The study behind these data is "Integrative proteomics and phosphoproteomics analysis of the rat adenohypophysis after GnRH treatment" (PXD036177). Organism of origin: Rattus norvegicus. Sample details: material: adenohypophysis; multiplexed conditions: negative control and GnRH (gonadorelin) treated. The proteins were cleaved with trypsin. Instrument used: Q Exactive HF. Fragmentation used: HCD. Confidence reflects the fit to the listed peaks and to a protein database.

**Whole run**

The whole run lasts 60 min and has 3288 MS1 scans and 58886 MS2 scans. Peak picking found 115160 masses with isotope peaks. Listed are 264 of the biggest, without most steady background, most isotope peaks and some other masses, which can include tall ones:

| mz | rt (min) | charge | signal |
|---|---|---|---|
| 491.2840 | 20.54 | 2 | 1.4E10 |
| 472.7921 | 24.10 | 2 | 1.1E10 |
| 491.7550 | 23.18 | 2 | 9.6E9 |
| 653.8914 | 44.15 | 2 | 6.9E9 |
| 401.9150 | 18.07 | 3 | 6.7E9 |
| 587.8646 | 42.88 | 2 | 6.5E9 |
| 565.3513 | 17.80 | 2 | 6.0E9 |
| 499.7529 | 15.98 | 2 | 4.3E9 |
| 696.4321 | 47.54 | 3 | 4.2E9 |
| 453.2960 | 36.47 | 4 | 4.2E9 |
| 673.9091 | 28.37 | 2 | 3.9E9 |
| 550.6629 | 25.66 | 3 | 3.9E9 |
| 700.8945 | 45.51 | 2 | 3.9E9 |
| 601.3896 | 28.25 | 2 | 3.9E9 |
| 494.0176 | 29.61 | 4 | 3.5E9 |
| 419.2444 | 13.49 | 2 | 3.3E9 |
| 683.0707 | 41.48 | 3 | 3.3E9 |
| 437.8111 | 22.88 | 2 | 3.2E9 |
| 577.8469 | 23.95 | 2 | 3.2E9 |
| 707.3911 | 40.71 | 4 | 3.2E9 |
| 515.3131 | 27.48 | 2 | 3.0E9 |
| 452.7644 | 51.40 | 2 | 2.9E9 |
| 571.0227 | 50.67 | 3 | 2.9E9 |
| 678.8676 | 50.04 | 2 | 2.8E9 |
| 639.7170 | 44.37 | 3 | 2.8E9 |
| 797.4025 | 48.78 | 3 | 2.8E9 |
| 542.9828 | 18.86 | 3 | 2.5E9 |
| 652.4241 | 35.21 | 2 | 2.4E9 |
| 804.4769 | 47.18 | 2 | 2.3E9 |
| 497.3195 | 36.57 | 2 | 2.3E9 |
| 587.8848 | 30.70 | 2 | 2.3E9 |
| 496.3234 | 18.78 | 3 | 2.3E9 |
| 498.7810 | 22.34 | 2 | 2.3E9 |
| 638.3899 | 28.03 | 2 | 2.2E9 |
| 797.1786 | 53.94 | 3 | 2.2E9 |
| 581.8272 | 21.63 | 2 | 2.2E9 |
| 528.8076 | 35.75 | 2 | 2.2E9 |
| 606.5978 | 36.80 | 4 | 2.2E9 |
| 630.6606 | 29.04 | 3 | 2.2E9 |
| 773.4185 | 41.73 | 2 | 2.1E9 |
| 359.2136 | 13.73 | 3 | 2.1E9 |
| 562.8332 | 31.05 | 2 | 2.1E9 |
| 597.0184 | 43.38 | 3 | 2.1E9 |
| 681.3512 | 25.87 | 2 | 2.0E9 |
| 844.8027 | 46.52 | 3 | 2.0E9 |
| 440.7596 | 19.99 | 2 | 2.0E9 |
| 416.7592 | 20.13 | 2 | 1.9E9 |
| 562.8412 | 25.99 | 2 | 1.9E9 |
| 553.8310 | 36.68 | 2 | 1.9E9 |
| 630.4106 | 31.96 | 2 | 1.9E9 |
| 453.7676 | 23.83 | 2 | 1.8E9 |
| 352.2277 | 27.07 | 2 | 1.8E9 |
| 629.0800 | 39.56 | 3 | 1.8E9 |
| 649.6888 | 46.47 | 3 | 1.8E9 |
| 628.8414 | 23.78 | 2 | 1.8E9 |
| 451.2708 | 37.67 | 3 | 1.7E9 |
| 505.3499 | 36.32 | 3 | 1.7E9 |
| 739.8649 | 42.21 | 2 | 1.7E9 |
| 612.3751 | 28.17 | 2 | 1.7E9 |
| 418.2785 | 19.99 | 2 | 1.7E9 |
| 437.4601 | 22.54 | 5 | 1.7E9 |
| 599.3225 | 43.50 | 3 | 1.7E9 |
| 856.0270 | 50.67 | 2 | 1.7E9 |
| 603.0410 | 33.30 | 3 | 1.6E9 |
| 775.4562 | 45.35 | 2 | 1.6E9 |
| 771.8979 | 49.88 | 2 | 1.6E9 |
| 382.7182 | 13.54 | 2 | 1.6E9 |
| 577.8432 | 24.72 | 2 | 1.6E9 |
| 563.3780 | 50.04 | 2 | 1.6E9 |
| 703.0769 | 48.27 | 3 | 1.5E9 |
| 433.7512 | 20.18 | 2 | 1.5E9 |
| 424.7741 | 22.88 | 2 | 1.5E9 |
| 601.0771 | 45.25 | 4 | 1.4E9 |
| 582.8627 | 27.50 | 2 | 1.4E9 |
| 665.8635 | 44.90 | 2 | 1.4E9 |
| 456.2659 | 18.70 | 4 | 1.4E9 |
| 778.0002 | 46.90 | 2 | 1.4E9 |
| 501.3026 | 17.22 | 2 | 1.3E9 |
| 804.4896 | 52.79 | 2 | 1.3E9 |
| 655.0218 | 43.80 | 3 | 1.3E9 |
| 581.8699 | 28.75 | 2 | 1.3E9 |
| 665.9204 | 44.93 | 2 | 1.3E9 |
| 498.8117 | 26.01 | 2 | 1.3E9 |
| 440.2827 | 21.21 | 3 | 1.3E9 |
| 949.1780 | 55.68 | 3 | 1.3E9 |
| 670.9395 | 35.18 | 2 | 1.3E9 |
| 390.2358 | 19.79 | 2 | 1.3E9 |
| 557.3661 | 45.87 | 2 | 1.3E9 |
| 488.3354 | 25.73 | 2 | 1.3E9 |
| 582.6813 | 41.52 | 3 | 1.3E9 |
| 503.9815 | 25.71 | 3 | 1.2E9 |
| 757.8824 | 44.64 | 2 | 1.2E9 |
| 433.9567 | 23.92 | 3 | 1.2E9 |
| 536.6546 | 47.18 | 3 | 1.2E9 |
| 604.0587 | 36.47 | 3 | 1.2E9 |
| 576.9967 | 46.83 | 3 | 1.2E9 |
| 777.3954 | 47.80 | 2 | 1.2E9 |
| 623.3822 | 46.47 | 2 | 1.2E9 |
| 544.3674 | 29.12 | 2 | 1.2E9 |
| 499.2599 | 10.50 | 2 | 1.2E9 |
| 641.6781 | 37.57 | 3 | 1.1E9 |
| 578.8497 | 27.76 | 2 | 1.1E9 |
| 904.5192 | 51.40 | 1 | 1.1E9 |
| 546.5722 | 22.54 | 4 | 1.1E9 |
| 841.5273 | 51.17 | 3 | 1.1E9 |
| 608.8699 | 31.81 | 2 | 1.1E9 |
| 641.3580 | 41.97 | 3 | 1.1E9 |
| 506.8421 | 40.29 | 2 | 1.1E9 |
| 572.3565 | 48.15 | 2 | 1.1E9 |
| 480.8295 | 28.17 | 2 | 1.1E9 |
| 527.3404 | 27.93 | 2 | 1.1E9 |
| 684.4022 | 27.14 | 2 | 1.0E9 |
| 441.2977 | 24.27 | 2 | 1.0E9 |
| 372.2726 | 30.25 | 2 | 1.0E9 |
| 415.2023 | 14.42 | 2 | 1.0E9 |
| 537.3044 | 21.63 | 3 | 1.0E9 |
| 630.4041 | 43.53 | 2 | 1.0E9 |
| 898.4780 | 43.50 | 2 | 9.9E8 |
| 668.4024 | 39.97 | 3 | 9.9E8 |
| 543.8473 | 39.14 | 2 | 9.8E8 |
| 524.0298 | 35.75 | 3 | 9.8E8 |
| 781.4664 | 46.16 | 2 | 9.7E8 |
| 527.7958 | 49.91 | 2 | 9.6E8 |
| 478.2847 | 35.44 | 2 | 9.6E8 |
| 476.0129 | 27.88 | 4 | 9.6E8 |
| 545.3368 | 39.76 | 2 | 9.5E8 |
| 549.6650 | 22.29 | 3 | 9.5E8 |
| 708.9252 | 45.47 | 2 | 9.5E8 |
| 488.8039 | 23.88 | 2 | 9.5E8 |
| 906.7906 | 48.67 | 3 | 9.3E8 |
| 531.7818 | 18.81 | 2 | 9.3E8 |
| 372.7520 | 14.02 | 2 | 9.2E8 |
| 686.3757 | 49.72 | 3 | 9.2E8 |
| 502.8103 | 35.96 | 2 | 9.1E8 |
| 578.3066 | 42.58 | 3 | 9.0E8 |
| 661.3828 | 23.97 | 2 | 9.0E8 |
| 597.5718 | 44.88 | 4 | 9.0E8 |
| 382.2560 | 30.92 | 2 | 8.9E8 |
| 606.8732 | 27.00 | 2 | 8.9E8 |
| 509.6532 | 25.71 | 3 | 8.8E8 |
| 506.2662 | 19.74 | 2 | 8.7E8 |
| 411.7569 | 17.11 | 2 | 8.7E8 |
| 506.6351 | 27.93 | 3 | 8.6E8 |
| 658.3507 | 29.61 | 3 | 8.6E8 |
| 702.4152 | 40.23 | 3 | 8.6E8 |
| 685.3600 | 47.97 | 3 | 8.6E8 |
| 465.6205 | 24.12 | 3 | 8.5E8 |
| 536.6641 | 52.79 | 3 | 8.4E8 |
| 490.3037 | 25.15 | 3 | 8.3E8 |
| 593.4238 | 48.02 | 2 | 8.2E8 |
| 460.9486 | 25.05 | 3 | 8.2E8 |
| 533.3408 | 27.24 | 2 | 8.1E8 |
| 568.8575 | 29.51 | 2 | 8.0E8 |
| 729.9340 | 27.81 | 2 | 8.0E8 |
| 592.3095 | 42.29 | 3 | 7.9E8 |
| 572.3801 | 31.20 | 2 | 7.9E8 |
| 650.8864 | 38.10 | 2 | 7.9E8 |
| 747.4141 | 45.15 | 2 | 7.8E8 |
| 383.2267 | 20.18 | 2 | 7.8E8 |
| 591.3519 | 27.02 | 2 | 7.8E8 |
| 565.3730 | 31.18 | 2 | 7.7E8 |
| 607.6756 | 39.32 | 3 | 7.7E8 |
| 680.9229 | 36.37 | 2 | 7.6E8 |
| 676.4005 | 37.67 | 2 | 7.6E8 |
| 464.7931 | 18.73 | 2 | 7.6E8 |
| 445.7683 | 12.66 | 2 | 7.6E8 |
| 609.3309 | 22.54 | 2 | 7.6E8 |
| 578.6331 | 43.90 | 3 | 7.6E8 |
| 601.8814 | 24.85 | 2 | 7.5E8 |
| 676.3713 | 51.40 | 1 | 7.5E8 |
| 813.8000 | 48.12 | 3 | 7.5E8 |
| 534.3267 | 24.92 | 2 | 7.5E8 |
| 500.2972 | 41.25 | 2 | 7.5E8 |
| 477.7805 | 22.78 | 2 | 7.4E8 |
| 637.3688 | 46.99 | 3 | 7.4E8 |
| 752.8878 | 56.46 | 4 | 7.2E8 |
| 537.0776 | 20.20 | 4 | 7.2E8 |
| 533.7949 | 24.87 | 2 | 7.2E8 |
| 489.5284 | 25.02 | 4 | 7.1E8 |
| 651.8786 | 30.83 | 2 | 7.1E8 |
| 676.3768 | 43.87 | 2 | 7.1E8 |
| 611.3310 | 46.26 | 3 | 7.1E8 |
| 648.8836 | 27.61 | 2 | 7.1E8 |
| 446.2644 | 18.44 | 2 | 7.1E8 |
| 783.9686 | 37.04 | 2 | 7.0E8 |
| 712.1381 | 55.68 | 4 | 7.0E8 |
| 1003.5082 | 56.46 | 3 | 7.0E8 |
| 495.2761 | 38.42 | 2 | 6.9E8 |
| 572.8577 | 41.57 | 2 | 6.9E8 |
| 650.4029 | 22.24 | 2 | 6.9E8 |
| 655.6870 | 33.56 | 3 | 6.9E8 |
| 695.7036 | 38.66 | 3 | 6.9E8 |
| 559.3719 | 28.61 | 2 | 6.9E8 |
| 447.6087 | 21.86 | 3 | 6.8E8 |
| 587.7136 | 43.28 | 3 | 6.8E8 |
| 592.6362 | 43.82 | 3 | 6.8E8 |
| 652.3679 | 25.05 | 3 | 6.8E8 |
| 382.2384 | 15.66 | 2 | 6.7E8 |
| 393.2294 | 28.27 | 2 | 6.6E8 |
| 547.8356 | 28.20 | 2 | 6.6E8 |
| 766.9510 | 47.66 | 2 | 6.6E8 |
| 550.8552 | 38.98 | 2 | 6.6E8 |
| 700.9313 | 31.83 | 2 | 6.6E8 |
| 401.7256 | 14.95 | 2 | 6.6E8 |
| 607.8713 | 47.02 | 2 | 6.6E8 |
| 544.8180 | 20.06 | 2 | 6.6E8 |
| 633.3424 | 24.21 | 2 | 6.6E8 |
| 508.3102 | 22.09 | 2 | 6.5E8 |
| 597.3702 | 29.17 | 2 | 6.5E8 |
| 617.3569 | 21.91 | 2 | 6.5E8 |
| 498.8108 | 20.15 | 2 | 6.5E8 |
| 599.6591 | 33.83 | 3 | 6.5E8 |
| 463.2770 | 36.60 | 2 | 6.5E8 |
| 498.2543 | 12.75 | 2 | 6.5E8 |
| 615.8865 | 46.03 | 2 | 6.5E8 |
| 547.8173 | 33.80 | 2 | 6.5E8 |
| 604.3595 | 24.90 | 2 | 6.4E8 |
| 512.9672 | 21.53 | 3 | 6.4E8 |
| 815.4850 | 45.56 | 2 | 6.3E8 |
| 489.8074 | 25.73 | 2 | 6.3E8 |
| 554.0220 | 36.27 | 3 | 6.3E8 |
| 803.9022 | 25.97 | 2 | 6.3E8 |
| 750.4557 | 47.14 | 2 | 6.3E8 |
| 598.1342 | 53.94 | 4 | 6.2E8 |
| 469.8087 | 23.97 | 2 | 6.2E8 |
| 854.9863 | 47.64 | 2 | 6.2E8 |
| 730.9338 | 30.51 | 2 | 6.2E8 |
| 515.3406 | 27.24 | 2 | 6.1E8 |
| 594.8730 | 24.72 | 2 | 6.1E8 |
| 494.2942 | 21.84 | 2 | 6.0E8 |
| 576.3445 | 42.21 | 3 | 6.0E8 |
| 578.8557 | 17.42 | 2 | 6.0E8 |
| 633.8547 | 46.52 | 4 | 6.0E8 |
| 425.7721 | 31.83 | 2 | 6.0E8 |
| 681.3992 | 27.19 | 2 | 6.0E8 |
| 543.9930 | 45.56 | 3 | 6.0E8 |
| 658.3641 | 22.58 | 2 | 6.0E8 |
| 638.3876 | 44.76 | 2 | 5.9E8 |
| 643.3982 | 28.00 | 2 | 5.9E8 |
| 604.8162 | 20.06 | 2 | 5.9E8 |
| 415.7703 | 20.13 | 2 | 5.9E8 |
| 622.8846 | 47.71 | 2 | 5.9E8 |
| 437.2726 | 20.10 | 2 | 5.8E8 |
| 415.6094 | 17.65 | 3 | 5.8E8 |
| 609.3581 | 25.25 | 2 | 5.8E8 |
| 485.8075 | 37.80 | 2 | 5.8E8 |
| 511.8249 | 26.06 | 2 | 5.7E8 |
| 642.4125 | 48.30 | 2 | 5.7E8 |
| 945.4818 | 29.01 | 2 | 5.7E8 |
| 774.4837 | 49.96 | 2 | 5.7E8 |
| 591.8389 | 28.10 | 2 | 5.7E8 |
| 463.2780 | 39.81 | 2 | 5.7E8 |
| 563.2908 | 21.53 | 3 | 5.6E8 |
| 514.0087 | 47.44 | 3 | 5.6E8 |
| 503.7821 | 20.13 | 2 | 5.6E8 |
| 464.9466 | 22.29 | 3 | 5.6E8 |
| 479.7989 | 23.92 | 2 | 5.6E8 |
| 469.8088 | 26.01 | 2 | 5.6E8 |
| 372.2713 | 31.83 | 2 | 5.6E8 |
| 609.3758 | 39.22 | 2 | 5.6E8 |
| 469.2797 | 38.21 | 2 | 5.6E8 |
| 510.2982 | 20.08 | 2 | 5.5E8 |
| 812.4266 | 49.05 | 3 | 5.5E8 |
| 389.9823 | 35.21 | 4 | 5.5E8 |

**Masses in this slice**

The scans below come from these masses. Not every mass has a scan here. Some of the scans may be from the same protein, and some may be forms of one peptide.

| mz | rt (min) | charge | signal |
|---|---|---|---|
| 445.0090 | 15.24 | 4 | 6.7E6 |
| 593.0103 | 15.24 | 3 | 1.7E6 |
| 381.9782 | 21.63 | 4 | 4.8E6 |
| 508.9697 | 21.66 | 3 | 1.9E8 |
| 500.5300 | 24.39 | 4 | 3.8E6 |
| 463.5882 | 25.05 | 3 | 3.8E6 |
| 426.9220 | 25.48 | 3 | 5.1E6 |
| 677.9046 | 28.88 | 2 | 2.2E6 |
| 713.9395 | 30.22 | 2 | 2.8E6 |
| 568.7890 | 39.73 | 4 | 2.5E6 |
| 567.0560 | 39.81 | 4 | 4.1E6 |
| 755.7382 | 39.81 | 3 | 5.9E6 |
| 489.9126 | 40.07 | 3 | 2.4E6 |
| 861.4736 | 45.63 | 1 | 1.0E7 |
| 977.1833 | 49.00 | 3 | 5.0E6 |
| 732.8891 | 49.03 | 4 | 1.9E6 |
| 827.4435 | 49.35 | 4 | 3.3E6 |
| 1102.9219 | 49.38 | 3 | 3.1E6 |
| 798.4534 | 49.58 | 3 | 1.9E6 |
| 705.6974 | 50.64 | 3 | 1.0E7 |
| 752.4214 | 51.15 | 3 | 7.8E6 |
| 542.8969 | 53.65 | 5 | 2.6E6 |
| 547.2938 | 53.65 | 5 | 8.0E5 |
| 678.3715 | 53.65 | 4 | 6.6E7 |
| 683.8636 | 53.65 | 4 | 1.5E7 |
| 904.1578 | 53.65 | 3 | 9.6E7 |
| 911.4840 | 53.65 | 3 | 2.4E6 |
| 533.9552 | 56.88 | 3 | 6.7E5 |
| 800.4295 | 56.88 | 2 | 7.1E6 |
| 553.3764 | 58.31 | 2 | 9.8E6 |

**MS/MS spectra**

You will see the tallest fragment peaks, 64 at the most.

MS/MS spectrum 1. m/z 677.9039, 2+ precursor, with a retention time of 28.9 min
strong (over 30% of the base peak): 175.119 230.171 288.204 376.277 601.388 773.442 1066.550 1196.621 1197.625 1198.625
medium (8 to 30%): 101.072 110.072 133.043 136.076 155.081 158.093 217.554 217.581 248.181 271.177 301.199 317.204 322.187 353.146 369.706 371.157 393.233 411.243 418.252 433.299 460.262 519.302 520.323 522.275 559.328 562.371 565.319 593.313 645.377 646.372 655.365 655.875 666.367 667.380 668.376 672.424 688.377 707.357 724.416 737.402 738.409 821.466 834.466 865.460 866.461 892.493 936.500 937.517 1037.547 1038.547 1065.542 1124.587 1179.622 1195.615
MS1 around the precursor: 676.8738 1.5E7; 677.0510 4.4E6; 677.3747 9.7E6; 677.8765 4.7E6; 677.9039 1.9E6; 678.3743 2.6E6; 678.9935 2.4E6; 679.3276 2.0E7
Labelled peaks: whole tag = 230.171, y(1)+ = 376.277, b(6)+ = 892.493, b(2)+ = 460.262, y(3)+ = 562.371, immonium Y = 136.076, b(3)+ = 559.328
Proposed peptides: {"[+229.1629]-TEVAYVSK[+229.1629]": 0.75, "[+229.1629]-SGRGHMLVIR": 0.05}
Different peptides fit this precursor.
Source protein: Polyribonucleotide 5'-hydroxyl-kinase Clp1 (Clp1, Q5PQL4), if the peptide is right

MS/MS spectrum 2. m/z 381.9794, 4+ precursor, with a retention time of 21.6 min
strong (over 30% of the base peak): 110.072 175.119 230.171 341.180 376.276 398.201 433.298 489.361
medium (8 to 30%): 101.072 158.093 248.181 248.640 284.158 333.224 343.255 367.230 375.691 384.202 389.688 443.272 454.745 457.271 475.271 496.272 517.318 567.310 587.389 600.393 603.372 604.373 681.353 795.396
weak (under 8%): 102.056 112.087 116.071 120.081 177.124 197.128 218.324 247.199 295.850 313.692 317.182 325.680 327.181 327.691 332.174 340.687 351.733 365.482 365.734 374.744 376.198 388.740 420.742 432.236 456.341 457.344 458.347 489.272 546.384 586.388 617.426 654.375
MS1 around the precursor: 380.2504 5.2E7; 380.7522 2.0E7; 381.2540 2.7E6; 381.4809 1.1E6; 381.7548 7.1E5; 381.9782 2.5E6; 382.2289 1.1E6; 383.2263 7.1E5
Labelled peaks: y(1)+ = 376.276, b(5)++ = 398.201, y(2)+ = 489.361, immonium H = 110.072, whole tag = 230.171, b(4)++ = 341.180, y(3)-NH3+ = 600.393, b(1)+ = 367.230, b(5)-NH3++ = 389.688, b(4)+ = 681.353, immonium Q = 101.072, b(5)+ = 795.396, b(3)+ = 567.310, b(3)++ = 284.158, b(2)+ = 496.272, b(6)++ = 454.745, b(2)++ = 248.640, y(3)+ = 617.426, immonium E = 102.056, b(4)-H2O++ = 332.174
Proposed peptides: {"[+229.1629]-HEANNLQLK[+229.1629]": 0.99}
Source protein: Stress-induced-phosphoprotein 1 (Stip1, O35814)

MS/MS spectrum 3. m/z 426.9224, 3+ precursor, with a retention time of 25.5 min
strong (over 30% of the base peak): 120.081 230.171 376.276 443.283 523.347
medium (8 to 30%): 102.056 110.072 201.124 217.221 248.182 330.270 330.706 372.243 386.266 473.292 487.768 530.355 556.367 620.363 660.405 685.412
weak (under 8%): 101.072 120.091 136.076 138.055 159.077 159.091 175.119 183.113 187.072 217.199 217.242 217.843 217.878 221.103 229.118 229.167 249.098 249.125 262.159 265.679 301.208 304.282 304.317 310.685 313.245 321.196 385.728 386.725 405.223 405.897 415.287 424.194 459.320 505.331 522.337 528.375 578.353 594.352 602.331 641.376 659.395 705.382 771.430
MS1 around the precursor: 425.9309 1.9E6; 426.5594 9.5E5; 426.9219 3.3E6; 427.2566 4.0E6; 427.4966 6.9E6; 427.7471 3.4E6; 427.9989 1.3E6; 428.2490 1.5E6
Labelled peaks: whole tag = 230.171, y(1)+ = 376.276, b(3)+ = 443.283, b(4)+ = 556.367, immonium E = 102.056, b(5)+ = 685.412, b(2)+ = 372.243, y(3)-CH4SO+ = 530.355, y(4)-CH4SO+ = 659.395, y(3)+ = 594.352, a(3)+ = 415.287, b(1)+ = 301.208, y(4)-H2O+ = 705.382, a(4)+ = 528.375, y(2)++ = 262.159
Proposed peptides: {"[+229.1629]-AAALEAM[+15.9949]K[+229.1629]": 0.99}
Source protein: Stress-induced-phosphoprotein 1 (Stip1, O35814)

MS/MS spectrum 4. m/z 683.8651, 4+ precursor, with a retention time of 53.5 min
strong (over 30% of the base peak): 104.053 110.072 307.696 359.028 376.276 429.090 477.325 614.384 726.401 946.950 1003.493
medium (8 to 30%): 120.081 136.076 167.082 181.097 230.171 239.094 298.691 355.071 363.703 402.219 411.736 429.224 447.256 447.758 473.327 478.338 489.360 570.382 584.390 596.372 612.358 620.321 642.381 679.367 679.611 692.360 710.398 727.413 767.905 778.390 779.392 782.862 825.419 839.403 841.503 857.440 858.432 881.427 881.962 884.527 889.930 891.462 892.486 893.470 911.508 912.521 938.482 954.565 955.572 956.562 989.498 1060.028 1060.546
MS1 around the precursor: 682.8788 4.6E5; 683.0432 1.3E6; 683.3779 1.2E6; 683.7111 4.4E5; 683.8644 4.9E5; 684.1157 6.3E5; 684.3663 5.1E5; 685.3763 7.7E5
Labelled peaks: y(3)+ = 614.384, y(2)+ = 477.325, y(1)+ = 376.276, b(5)+ = 726.401, immonium H = 110.072, y(3)++ = 307.696, immonium M = 104.053, y(3)-H2O++ = 298.691, b(6)+ = 857.440, y(14)++ = 881.962, y(13)++ = 825.419, y(9)++ = 642.381, whole tag = 230.171, precursor-NH3++++ = 679.611, y(3)-H2O+ = 596.372, precursor-H2O++++ = 679.367, y(12)++ = 767.905, b(4)+ = 612.358, b(2)+ = 402.219
Proposed peptides: {"[+229.1629]-DGPLNMILDDGGDLTNLIHTK[+229.1629] plus a sodium ion in place of a proton (+21.982 Da), site not determined": 0.90}
Source protein: Adenosylhomocysteinase (Ahcy, P10760)

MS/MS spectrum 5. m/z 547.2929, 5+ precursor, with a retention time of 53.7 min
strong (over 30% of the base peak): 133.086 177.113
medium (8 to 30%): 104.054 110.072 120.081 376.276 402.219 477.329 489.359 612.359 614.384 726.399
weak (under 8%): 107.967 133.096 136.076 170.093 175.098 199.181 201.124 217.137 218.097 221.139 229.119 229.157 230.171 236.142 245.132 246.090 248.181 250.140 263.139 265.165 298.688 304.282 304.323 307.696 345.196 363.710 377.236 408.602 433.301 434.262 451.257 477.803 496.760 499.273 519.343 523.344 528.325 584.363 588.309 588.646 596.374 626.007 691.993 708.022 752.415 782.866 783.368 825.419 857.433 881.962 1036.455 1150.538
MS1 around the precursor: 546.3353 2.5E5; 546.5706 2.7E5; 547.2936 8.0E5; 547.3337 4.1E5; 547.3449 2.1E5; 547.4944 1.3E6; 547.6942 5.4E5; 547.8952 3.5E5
The same neutral mass as scan 4, at another charge and at about the same time. A modification may sit on another residue here, which would move the fragments between the two sites. Recurring here: that scan's b(5)+, b(6)+, y(1)+, y(2)+, y(3)+, y(3)++, y(13)++ and y(14)++.
Labelled peaks: b(2)+ = 402.219, y(1)+ = 376.276, b(5)+ = 726.399, y(3)+ = 614.384, y(2)+ = 477.329, b(4)+ = 612.359, immonium H = 110.072, immonium M = 104.054, y(3)++ = 307.696, whole tag = 230.171, y(13)++ = 825.419, a(4)+ = 584.363, b(6)+ = 857.433, y(3)-H2O++ = 298.688, y(14)+++ isotope = 588.646, b(1)+ = 345.196, y(14)++ = 881.962, y(6)++ = 477.803, y(7)++ = 528.325, y(14)+++ = 588.309, b(3)+ = 499.273, y(3)-H2O+ = 596.374, y(15)+++ = 626.007
Proposed peptides: {"[+229.1629]-DGPLNMILDDGGDLTNLIHTK[+229.1629], carrying a sodium ion in place of a proton (+21.982 Da) at an undetermined site": 0.90}
Source protein: Adenosylhomocysteinase (Ahcy, P10760)

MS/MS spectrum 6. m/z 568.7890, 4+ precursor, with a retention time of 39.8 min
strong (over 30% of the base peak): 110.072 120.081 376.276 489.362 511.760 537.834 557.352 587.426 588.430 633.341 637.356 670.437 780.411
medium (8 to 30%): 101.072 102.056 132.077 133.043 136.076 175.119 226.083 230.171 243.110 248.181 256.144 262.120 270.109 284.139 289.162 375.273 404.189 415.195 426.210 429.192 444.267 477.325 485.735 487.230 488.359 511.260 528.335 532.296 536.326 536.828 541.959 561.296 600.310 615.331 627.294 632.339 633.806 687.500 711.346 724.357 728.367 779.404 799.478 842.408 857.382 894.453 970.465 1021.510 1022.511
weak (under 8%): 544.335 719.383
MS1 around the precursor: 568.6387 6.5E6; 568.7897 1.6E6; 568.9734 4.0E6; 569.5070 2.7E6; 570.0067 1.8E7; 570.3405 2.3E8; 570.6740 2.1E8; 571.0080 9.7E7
Labelled peaks: y(1)+ = 376.276, immonium H = 110.072, y(3)+ = 637.356, whole tag = 230.171, y(2)+ = 477.325, immonium E = 102.056, b(7)+ = 970.465, b(7)++ = 485.735, b(6)++ = 429.192, b(6)+ = 857.382, immonium C(cam) = 133.043
Proposed peptides: {"[+229.1629]-SGC[+57.0215]EGHLPWPN[+0.9840]GIC[+57.0215]TK[+229.1629]": 0.55}
Source protein: Nuclear protein localization protein 4 homolog (Nploc4, Q9ES54), if the peptide is right

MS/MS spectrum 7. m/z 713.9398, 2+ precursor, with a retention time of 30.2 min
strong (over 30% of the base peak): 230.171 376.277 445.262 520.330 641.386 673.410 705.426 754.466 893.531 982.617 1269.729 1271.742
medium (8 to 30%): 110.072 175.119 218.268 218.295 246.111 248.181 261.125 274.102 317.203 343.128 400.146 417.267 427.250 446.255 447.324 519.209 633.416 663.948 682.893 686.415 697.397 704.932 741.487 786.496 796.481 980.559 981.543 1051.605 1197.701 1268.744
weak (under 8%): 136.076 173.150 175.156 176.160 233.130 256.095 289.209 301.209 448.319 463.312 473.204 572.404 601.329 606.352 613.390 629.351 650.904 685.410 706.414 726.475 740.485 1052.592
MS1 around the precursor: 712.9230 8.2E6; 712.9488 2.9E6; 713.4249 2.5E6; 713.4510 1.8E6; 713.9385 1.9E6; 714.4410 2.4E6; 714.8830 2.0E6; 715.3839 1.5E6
Labelled peaks: y(4)+ = 673.410, whole tag = 230.171, b(2)+ = 445.262, y(7)+ = 982.617, b(5)+ = 754.466, y(1)+ = 376.277, b(4)+ = 641.386, precursor-NH3++ = 705.426, b(1)+ = 317.203, y(5)+ = 786.496, precursor-H2O++ = 704.932, a(2)+ = 417.267, b(7)+ = 980.559, b(8)+ = 1051.605, b(2)-H2O+ = 427.250, a(5)+ = 726.475, a(4)+ = 613.390, a(1)+ = 289.209
Proposed peptides: {"[+229.1629]-SQPVLPEAK[+229.1629]": 0.99}
Source protein: Chromodomain helicase DNA binding protein 2 (Chd2, A0A0G2KA92)

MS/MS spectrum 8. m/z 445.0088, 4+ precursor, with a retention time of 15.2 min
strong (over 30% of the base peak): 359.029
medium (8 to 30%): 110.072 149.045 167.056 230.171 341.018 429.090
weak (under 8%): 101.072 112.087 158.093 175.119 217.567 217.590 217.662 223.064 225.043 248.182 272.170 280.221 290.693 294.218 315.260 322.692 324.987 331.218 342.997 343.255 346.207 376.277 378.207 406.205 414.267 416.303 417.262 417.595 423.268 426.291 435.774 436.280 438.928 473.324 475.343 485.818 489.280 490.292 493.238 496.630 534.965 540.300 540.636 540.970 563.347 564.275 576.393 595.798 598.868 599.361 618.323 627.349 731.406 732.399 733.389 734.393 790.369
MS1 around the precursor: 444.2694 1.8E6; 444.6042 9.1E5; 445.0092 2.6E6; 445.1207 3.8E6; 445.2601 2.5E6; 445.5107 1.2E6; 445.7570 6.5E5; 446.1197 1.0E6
Labelled peaks: whole tag = 230.171, y(1)+ = 175.119, y(11)++ = 595.798, b(1)++ = 294.218, b(4)-NH3++ = 485.818, y(5)+ = 493.238, y(1)-NH3+ = 158.093, y(6)+ = 564.275, immonium R-NH3 = 112.087, b(6)-NH3++ = 598.868, y(8)+ = 790.369, y(4)+ = 406.205
Proposed peptides: {"[+229.1629]-K[+229.1629]PFRPEASGSSR": 0.90}
Source protein: Chromodomain helicase DNA binding protein 2 (Chd2, A0A0G2KA92)

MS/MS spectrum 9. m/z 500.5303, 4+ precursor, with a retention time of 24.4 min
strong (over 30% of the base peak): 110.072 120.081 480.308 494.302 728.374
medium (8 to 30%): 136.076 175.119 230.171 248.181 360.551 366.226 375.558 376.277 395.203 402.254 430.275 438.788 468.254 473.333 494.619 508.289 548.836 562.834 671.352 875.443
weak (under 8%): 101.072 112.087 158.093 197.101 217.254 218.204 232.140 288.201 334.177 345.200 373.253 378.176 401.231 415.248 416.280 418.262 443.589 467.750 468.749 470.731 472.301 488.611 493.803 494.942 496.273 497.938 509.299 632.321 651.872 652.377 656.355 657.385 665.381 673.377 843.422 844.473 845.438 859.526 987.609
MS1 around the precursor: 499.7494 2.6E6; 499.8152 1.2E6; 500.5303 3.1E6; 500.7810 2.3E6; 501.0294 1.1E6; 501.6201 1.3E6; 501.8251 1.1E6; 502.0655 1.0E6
Labelled peaks: immonium H = 110.072, b(5)++ = 494.302, y(6)+ = 728.374, immonium F = 120.081, y(7)+ = 875.443, y(1)+ = 175.119, b(4)++ = 430.275, whole tag = 230.171, b(6)++ = 562.834, immonium Y = 136.076, y(5)+ = 671.352, y(4)+ = 508.289, y(3)+ = 395.203, b(6)+++ = 375.558, b(8)+++ = 443.589, y(1)-NH3+ = 158.093, immonium Q = 101.072, y(3)-NH3+ = 378.176, immonium R-NH3 = 112.087, b(5)+ = 987.609, internal GYL = 334.177, b(3)++ = 373.253, y(2)+ = 232.140, b(9)+++ = 497.938, precursor-NH3++++ = 496.273
Proposed peptides: {"[+229.1629]-K[+229.1629]TGNQHFGYLYGR": 0.99}
Source protein: Nuclear protein localization protein 4 homolog (Nploc4, Q9ES54)

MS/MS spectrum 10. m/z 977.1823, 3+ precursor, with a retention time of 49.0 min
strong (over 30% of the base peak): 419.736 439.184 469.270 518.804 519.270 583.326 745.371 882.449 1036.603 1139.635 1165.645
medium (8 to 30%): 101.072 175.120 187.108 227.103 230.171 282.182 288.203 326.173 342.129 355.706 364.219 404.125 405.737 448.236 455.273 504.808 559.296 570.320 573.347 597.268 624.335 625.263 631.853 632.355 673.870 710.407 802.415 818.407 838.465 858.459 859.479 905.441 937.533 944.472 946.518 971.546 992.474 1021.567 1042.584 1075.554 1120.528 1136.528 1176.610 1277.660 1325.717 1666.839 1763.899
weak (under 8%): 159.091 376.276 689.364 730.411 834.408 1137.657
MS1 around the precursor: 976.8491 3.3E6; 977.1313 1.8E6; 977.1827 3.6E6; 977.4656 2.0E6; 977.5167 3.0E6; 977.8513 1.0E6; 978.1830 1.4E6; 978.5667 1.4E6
Labelled peaks: b(5)++ = 419.736, b(8)+ = 1165.645, y(14)++ = 882.449, y(9)+ = 1139.635, b(6)++ = 469.270, internal PPED = 439.184, b(7)++ = 518.804, y(5)+ = 745.371, b(8)++ = 583.326, b(7)+ = 1036.603, b(4)+ = 710.407, b(6)+ = 937.533, b(5)+ = 838.465, y(14)+ = 1763.899, b(9)++ isotope = 632.355, y(10)+ = 1325.717, y(1)+ = 175.120, b(18)-H2O++ = 1176.610, y(6)+ = 858.459, internal PPEDW = 625.263, b(3)+ = 573.347, y(13)+ = 1666.839, immonium Q = 101.072, internal EP = 227.103, internal PED = 342.129, y(7)+ = 971.546, whole tag = 230.171, y(8)+ = 1042.584, b(9)++ = 631.853, b(12)++ = 802.415, y(4)+ = 559.296, b(4)++ = 355.706, y(9)++ = 570.320, internal PAL = 282.182, internal VEP = 326.173, a(8)+ = 1137.657, immonium W = 159.091
Proposed peptides: {"[+229.1629]-LTEHQVVEPPEDWPALIWQQQR via the M+1 peak": 0.99}
Source protein: Enhancer of mRNA-decapping protein 4 (Edc4, Q3ZAV8)

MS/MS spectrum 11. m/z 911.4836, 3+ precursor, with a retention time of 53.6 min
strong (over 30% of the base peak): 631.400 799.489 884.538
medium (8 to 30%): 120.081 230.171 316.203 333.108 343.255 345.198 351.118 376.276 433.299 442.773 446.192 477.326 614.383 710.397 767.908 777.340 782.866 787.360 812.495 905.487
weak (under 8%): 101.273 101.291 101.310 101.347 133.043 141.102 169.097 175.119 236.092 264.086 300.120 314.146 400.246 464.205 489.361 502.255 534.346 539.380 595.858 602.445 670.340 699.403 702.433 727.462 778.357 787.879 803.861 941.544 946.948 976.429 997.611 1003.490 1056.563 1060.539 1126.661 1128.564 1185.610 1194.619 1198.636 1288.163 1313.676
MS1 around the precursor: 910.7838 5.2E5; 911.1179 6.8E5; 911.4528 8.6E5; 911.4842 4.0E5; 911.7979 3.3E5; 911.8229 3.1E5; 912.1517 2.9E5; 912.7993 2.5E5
Labelled peaks: y(1)+ = 376.276, whole tag = 230.171, y(11)++ = 710.397, y(3)+ = 614.383, y(2)+ = 477.326, precursor-H2O+++ = 905.487, y(12)++ = 767.908, b(1)+ = 345.198, y(20)-H2O++ = 1185.610, b(9)+ = 1198.636, y(20)++ = 1194.619, y(4)+ = 727.462, b(19)++ = 1128.564
Proposed peptides: {"[+229.1629]-DGPLNMILDDGGDLTNLIHTK[+229.1629] + a sodium ion in place of a proton (+21.982 Da) (site open)": 0.40}
Source protein: Adenosylhomocysteinase (Ahcy, P10760), if the peptide is right

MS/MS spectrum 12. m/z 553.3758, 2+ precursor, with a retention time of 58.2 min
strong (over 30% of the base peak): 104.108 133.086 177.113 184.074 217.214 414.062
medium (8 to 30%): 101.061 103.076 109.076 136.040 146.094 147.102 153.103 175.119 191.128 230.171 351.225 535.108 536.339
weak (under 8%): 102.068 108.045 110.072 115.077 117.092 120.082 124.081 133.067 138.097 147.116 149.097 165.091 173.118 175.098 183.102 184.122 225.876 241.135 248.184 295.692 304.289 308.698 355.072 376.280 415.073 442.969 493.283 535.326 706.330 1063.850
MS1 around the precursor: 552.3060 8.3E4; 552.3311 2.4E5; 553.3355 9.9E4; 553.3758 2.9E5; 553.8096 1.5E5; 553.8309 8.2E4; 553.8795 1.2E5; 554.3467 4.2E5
Labelled peaks: no assignments
Proposed peptides: unassigned

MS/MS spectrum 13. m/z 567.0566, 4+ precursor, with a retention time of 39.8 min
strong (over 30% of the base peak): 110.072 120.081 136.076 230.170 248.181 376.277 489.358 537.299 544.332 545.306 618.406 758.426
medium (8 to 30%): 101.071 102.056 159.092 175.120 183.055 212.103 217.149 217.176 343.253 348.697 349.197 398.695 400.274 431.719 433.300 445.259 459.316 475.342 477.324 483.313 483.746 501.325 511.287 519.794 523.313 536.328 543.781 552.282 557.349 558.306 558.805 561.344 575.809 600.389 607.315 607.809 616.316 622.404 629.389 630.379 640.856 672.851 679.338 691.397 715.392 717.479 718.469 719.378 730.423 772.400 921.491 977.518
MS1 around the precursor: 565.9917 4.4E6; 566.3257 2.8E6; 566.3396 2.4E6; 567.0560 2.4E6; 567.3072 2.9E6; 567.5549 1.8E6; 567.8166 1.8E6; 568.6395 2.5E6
Labelled peaks: immonium Y = 136.076, y(1)+ = 376.277, immonium H = 110.072, b(5)+ = 758.426, whole tag = 230.170, immonium Q = 101.071, immonium E = 102.056, y(8)-NH3++ = 607.809, b(4)+ = 629.389, b(6)+ = 921.491, b(3)+ = 501.325, y(2)-CH4SO+ = 459.316, y(7)-NH3++ = 543.781, y(8)-H2O++ = 607.315, y(9)++ = 672.851, b(3)-H2O+ = 483.313, y(2)+ = 523.313, b(1)+ = 343.253, y(5)++ = 431.719, y(8)++ = 616.316, b(2)+ = 400.274, y(7)++ = 552.282
Proposed peptides: {"[+229.1629]-LGTQEYLQQLDSHM[+15.9949]K[+229.1629]": 0.99}
Source protein: Enhancer of mRNA-decapping protein 4 (Edc4, Q3ZAV8)

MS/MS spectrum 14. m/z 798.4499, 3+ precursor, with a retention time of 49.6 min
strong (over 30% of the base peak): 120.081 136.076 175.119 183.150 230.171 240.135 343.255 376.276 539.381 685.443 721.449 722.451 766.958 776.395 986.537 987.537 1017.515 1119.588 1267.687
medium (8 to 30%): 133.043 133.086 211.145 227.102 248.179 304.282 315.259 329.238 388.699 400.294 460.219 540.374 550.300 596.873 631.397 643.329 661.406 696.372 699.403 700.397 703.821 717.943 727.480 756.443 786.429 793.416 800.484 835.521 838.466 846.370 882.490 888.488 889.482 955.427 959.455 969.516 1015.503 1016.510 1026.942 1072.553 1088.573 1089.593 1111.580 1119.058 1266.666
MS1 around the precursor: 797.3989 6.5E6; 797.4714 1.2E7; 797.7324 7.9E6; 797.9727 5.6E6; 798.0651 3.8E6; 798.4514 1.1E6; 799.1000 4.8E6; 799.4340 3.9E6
Labelled peaks: whole tag = 230.171, immonium Y = 136.076, y(1)+ = 175.119, b(7)++ = 661.406, b(3)++ = 400.294, b(8)++ = 717.943, y(8)+ = 959.455, y(7)+ = 846.370
Proposed peptides: {"[+229.1629]-K[+229.1629]VLYVMELLQNQDEGR": 0.90}
Source protein: Enhancer of mRNA-decapping protein 4 (Edc4, Q3ZAV8)

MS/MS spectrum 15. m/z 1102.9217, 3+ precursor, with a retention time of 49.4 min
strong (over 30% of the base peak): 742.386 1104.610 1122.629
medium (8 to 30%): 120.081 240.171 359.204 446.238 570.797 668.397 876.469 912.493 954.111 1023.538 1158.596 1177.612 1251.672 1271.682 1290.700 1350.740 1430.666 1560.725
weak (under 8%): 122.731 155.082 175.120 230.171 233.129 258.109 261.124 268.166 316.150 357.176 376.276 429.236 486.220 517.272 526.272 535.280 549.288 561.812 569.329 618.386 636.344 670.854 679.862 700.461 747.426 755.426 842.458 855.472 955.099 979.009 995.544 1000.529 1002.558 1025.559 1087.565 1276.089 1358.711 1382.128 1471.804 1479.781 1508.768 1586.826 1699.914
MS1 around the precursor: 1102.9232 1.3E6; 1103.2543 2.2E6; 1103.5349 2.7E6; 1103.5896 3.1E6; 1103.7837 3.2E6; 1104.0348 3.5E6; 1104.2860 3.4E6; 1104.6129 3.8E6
Labelled peaks: y(11)-H2O+ = 1104.610, y(11)+ = 1122.629, y(7)+ = 742.386, y(12)+ = 1251.672, y(3)+ = 359.204, b(12)+ = 1271.682, b(11)+ = 1158.596, y(9)+ = 912.493, b(5)+ = 668.397, y(13)+ = 1350.740, y(4)+ = 446.238, internal PLG = 268.166, internal PG = 155.082, b(9)+ = 1000.529, b(6)+ = 755.426, y(14)+ = 1479.781, internal QE = 258.109, b(15)+ = 1586.826, b(10)+ = 1087.565, b(4)+ = 569.329, b(14)+ = 1471.804, b(13)+ = 1358.711, b(7)+ = 842.458, internal LSLD = 429.236, b(16)+ = 1699.914, y(11)++ = 561.812, internal DLQE = 486.220, internal DLQ = 357.176, internal SLD = 316.150, y(8)+ = 855.472, whole tag = 230.171, y(5)+ = 517.272, y(1)+ = 175.120
Proposed peptides: {"[+229.1629]-GPGQVSSGTSALSLDLQEVEPLGLPQASPSR": 0.99}
Source protein: Enhancer of mRNA-decapping protein 4 (Edc4, Q3ZAV8)

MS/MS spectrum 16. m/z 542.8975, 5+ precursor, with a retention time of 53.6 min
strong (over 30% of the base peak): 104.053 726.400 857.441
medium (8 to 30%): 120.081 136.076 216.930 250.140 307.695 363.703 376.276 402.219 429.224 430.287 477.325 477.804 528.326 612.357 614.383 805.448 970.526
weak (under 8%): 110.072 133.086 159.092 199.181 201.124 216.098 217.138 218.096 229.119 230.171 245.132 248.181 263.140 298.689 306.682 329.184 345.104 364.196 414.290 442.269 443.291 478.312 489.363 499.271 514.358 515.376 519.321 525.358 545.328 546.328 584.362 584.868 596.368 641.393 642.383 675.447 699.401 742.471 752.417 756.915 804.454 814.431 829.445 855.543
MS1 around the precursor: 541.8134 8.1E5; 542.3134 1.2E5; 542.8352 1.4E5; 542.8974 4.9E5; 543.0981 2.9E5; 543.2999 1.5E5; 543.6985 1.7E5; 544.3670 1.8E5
Against scan 5, this peptide measures about 21.98 Da lighter. Shared peaks include scan 5's b(5)+, b(6)+, y(1)+, y(2)+, y(3)+, y(3)++, y(6)++ and y(7)++. Shifted by that mass, divided by the ion's charge: that scan's y(13)++ to 814.431.
Labelled peaks: b(5)+ = 726.400, b(6)+ = 857.441, immonium M = 104.053, y(3)+ = 614.383, b(7)+ = 970.526, b(4)+ = 612.357, y(7)++ = 528.326, y(1)+ = 376.276, b(2)+ = 402.219, y(2)+ = 477.325, y(3)++ = 307.695, y(6)++ = 477.804, a(6)+ = 829.445, whole tag = 230.171, internal MI-CO = 217.138, y(9)++ = 642.383, internal LTN = 329.184, internal TN = 216.098, y(13)++ = 814.431, y(8)++ = 584.868, y(11)++ = 699.401, internal LD-CO = 201.124, a(4)+ = 584.362, internal LD = 229.119, immonium H = 110.072, y(3)-H2O++ = 298.689, y(7)-H2O++ = 519.321, internal DDGG = 345.104, b(3)+ = 499.271, y(12)++ = 756.915, y(3)-H2O+ = 596.368, internal MI = 245.132, internal LTNL = 442.269
Proposed peptides: {"[+229.1629]-DGPLNMILDDGGDLTNLIHTK[+229.1629]": 0.99}
Source protein: Adenosylhomocysteinase (Ahcy, P10760)

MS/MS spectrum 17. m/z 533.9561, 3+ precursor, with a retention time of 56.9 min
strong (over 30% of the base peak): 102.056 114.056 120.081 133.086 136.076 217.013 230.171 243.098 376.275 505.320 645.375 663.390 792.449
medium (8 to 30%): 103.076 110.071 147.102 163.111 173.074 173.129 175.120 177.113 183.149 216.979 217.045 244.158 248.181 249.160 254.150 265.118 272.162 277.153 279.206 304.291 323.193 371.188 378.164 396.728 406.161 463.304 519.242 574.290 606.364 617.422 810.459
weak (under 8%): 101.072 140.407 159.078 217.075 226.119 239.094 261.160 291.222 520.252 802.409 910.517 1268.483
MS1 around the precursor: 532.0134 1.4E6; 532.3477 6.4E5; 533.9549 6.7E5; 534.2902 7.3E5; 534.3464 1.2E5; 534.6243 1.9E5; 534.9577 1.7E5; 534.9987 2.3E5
Labelled peaks: y(1)+ = 376.275, immonium Y = 136.076, immonium F = 120.081, whole tag = 230.171, immonium E = 102.056, y(4)+ = 663.390, b(2)+ = 243.098, y(4)-H2O+ = 645.375, b(1)+ = 114.056, y(2)+ = 505.320, y(5)-H2O+ = 792.449, b(3)+ = 406.161, internal LAS-H2O = 254.150, y(5)+ = 810.459, y(4)-H2O++ = 323.193, y(3)+ = 606.364, internal YL-CO = 249.160, b(4)+ = 519.242, y(5)-H2O++ = 396.728, internal YL = 277.153, internal LAS = 272.162, a(3)+ = 378.164, y(2)-H2O++ = 244.158, internal IF = 261.160, internal AS = 159.078
Proposed peptides: {"[+42.0106]-AEYLASIFGTEK[+229.1629]": 0.99}
Source protein: Splicing factor U2AF 26 kDa subunit (U2af1l4, Q7TP17)

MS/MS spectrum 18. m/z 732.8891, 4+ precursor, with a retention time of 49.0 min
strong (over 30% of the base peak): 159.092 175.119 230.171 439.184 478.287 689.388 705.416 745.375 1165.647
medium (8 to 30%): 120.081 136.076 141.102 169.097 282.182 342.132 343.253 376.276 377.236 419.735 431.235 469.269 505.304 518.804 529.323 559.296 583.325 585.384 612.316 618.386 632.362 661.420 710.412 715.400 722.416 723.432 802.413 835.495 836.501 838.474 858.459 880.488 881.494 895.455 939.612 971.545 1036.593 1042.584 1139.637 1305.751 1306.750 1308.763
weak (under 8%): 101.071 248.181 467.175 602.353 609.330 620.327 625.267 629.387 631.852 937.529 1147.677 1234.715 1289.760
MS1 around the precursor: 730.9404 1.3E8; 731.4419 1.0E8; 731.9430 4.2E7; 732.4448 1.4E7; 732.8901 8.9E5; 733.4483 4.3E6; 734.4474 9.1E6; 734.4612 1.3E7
Labelled peaks: immonium W = 159.092, internal PPED = 439.184, y(5)+ = 745.375, whole tag = 230.171, b(8)+ = 1165.647, y(1)+ = 175.119, y(6)+ = 858.459, b(12)++ = 802.413, b(8)++ = 583.325, b(5)++ = 419.735, y(9)+ = 1139.637, y(7)+ = 971.545, y(8)+ = 1042.584, b(6)++ = 469.269, y(4)+ = 559.296, b(7)+ = 1036.593, b(1)+ = 343.253, internal PAL = 282.182, y(3)+ = 431.235, b(7)++ = 518.804, internal PED = 342.132, b(13)++ = 895.455, b(4)+ = 710.412, b(5)+ = 838.474, b(6)+ = 937.529, immonium Q = 101.071, internal PPEDW = 625.267, b(9)++ = 631.852
Proposed peptides: {"[+229.1629]-LTEHQVVEPPEDWPALIWQQQR": 0.99}
Source protein: Enhancer of mRNA-decapping protein 4 (Edc4, Q3ZAV8)

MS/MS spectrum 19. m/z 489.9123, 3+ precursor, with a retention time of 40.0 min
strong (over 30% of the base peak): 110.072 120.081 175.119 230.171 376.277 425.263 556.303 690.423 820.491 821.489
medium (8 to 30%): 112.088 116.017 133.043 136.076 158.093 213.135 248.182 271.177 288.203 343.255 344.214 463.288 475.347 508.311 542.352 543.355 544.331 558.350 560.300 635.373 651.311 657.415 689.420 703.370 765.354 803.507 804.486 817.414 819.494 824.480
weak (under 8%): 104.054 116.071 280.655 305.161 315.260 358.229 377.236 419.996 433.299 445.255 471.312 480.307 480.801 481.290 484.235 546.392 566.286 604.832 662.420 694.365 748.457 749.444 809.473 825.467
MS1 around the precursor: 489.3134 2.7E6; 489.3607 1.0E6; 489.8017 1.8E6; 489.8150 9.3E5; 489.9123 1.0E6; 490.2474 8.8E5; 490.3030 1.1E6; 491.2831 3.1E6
Labelled peaks: y(1)+ = 175.119, immonium F = 120.081, whole tag = 230.171, y(3)+ = 425.263, immonium H = 110.072, y(4)+ = 556.303, immonium C(cam) = 133.043, b(5)+ = 765.354, b(2)+ = 344.214, y(1)-NH3+ = 158.093, y(2)+ = 288.203, a(3)+ = 463.288, b(4)+ = 651.311, y(5)+ = 703.370, immonium R-NH3 = 112.088, y(2)-NH3+ = 271.177, y(3)++ = 213.135, y(6)+ = 817.414, immonium M = 104.054, precursor-NH3+++ = 484.235
Proposed peptides: {"[+229.1629]-GGFC[+57.0215]NFMHLR": 0.99}
Source protein: Splicing factor U2AF 26 kDa subunit (U2af1l4, Q7TP17)

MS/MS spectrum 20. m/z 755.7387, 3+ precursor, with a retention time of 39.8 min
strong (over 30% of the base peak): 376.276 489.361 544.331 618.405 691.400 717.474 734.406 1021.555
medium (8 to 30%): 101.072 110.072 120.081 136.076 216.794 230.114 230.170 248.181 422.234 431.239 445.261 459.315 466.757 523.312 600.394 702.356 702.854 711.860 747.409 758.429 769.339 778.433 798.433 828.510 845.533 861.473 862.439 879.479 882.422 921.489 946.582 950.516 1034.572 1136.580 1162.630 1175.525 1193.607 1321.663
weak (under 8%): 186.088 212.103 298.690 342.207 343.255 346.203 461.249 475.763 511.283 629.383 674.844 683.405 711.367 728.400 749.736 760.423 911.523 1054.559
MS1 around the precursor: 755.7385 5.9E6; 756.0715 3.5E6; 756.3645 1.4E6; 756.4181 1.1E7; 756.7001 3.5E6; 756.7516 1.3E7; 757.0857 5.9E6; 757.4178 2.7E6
The same neutral mass as scan 13, in a different charge state and at about the same time. The peaks in common include that scan's b(1)+, b(4)+, b(5)+, b(6)+, y(1)+ and y(2)+.
Labelled peaks: y(1)+ = 376.276, precursor-CH4SO+++ = 734.406, b(6)+ = 921.489, b(5)+ = 758.429, whole tag = 230.170, immonium Y = 136.076, b(7)+ = 1034.572, immonium Q = 101.072, immonium H = 110.072, y(2)-CH4SO+ = 459.315, y(5)-CH4SO+ = 798.433, y(4)+ = 747.409, b(8)+ = 1162.630, y(2)+ = 523.312, precursor-H2O+++ = 749.736, b(4)+ = 629.383, b(1)+ = 343.255, y(4)-CH4SO+ = 683.405
Proposed peptides: {"[+229.1629]-LGTQEYLQQLDSHM[+15.9949]K[+229.1629]": 0.99}
Source protein: Enhancer of mRNA-decapping protein 4 (Edc4, Q3ZAV8)

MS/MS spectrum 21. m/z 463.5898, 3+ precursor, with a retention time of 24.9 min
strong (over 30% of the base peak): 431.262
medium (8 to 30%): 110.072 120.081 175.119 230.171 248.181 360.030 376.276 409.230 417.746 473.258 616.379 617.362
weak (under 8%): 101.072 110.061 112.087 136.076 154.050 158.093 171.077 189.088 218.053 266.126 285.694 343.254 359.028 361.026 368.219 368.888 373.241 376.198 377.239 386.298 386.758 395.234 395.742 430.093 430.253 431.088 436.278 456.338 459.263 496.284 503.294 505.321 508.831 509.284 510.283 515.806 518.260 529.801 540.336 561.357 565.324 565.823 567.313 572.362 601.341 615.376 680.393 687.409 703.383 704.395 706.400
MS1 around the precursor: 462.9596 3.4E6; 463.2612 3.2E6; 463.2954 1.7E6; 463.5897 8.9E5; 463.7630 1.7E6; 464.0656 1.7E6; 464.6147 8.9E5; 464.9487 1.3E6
Labelled peaks: y(1)+ = 175.119, whole tag = 230.171, y(5)+ = 616.379, y(6)+ = 687.409, immonium Q = 101.072, y(1)-NH3+ = 158.093, y(4)+ = 503.294, b(2)+ = 518.260, immonium R-NH3 = 112.087
Proposed peptides: {"[+229.1629]-C[+57.0215]QPSAITLNR": 0.90}
Source protein: Nuclear protein localization protein 4 homolog (Nploc4, Q9ES54)

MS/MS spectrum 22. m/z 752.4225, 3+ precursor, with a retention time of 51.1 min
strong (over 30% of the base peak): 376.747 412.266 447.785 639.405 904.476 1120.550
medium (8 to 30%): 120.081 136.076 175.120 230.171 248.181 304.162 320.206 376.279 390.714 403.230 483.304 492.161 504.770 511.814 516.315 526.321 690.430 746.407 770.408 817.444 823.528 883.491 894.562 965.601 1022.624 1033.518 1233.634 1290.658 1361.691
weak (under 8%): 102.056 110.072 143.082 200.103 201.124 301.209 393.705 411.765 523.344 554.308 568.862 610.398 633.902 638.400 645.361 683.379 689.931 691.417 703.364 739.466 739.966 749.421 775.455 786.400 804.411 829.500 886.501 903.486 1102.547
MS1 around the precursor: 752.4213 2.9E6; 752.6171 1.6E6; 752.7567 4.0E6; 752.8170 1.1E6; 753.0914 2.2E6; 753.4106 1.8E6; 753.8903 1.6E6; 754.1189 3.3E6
Labelled peaks: b(5)+ = 639.405, y(10)+ = 1120.550, y(8)+ = 904.476, y(12)+ = 1290.658, y(9)+ = 1033.518, y(6)+ = 746.407, y(1)+ = 175.120, b(7)+ = 823.528, y(7)+ = 817.444, b(8)+ = 894.562, whole tag = 230.171, b(10)+ = 1022.624, b(4)+ = 526.321, y(4)+ = 516.315, y(3)+ = 403.230, y(11)+ = 1233.634, y(2)+ = 304.162, b(9)+ = 965.601, y(13)+ = 1361.691, b(1)+ = 301.209, y(5)+ = 645.361, immonium E = 102.056, y(10)-H2O+ = 1102.547, internal AA = 143.082, internal LS = 201.124, internal AAG = 200.103
Proposed peptides: {"[+229.1629]-APGALLAAAGLSESATEIVER": 0.99}
Source protein: Vacuolar protein sorting-associated protein 51 homolog (Vps51, A6HZC7)

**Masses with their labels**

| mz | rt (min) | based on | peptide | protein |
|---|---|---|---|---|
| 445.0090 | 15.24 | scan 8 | [+229.1629]-K[+229.1629]PFRPEASGSSR | Chd2 |
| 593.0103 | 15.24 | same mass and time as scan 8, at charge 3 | [+229.1629]-K[+229.1629]PFRPEASGSSR | Chd2 |
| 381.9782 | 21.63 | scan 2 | [+229.1629]-HEANNLQLK[+229.1629] | Stip1 |
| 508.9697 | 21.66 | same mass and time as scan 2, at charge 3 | [+229.1629]-HEANNLQLK[+229.1629] | Stip1 |
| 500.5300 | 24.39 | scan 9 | [+229.1629]-K[+229.1629]TGNQHFGYLYGR | Nploc4 |
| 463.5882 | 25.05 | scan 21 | [+229.1629]-C[+57.0215]QPSAITLNR | Nploc4 |
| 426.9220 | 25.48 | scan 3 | [+229.1629]-AAALEAM[+15.9949]K[+229.1629] | Stip1 |
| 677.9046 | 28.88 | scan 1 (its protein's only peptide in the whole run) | [+229.1629]-TEVAYVSK[+229.1629] (uncertain) | Clp1, if the peptide is right (rests on one peptide) |
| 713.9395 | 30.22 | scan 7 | [+229.1629]-SQPVLPEAK[+229.1629] | Chd2 |
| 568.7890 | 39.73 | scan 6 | [+229.1629]-SGC[+57.0215]EGHLPWPN[+0.9840]GIC[+57.0215]TK[+229.1629] (uncertain) | Nploc4, if the peptide is right |
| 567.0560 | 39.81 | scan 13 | [+229.1629]-LGTQEYLQQLDSHM[+15.9949]K[+229.1629] | Edc4 |
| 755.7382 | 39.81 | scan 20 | [+229.1629]-LGTQEYLQQLDSHM[+15.9949]K[+229.1629] | Edc4 |
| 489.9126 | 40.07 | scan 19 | [+229.1629]-GGFC[+57.0215]NFMHLR | U2af1l4 |
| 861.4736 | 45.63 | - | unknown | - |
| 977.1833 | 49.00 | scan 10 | [+229.1629]-LTEHQVVEPPEDWPALIWQQQR via the M+1 peak | Edc4 |
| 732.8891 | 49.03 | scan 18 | [+229.1629]-LTEHQVVEPPEDWPALIWQQQR | Edc4 |
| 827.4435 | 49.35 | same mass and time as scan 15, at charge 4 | [+229.1629]-GPGQVSSGTSALSLDLQEVEPLGLPQASPSR | Edc4 |
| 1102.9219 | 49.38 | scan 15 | [+229.1629]-GPGQVSSGTSALSLDLQEVEPLGLPQASPSR | Edc4 |
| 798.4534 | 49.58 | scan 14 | [+229.1629]-K[+229.1629]VLYVMELLQNQDEGR | Edc4 |
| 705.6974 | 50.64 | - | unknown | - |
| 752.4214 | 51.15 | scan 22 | [+229.1629]-APGALLAAAGLSESATEIVER | Vps51 |
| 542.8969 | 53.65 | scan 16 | [+229.1629]-DGPLNMILDDGGDLTNLIHTK[+229.1629] | Ahcy |
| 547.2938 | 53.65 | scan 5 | [+229.1629]-DGPLNMILDDGGDLTNLIHTK[+229.1629] with a sodium ion in place of a proton (+21.982 Da); the site is not settled | Ahcy |
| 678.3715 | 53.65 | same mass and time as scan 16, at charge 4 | [+229.1629]-DGPLNMILDDGGDLTNLIHTK[+229.1629] | Ahcy |
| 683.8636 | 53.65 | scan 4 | [+229.1629]-DGPLNMILDDGGDLTNLIHTK[+229.1629] with a sodium ion in place of a proton (+21.982 Da) (unlocalised) | Ahcy |
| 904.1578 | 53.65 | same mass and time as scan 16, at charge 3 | [+229.1629]-DGPLNMILDDGGDLTNLIHTK[+229.1629] | Ahcy |
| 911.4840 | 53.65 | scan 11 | [+229.1629]-DGPLNMILDDGGDLTNLIHTK[+229.1629] and a sodium ion in place of a proton (+21.982 Da), position not fixed by the fragments (only a guess) | Ahcy, if the peptide is right |
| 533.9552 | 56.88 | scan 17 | [+42.0106]-AEYLASIFGTEK[+229.1629] | U2af1l4 |
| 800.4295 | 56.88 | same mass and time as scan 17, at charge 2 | [+42.0106]-AEYLASIFGTEK[+229.1629] | U2af1l4 |
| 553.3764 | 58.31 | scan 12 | unknown | - |

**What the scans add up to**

- Scans 2 and 3: 2 peptides of Stress-induced-phosphoprotein 1 (Stip1, O35814). These scans cover residues 101-109 and 435-442 of its 543 residues.
- Scans 7 and 8: 2 peptides of Chromodomain helicase DNA binding protein 2 (Chd2, A0A0G2KA92). These scans cover residues 88-96 and 1590-1601 of its 1840 residues.
- Scans 9 and 21: 2 peptides of Nuclear protein localization protein 4 homolog (Nploc4, Q9ES54). These scans cover residues 208-217 and 243-255 of its 608 residues. Scan 6 may belong here too.
- Scans 10, 13, 14, 15, 18 and 20: 4 peptides of Enhancer of mRNA-decapping protein 4 (Edc4, Q3ZAV8). These scans cover residues 429-444, 701-731, 944-965 and 1149-1163 of its 1407 residues.
- Scans 17 and 19: 2 peptides of Splicing factor U2AF 26 kDa subunit (U2af1l4, Q7TP17). These scans cover residues 2-13 and 166-175 of its 220 residues.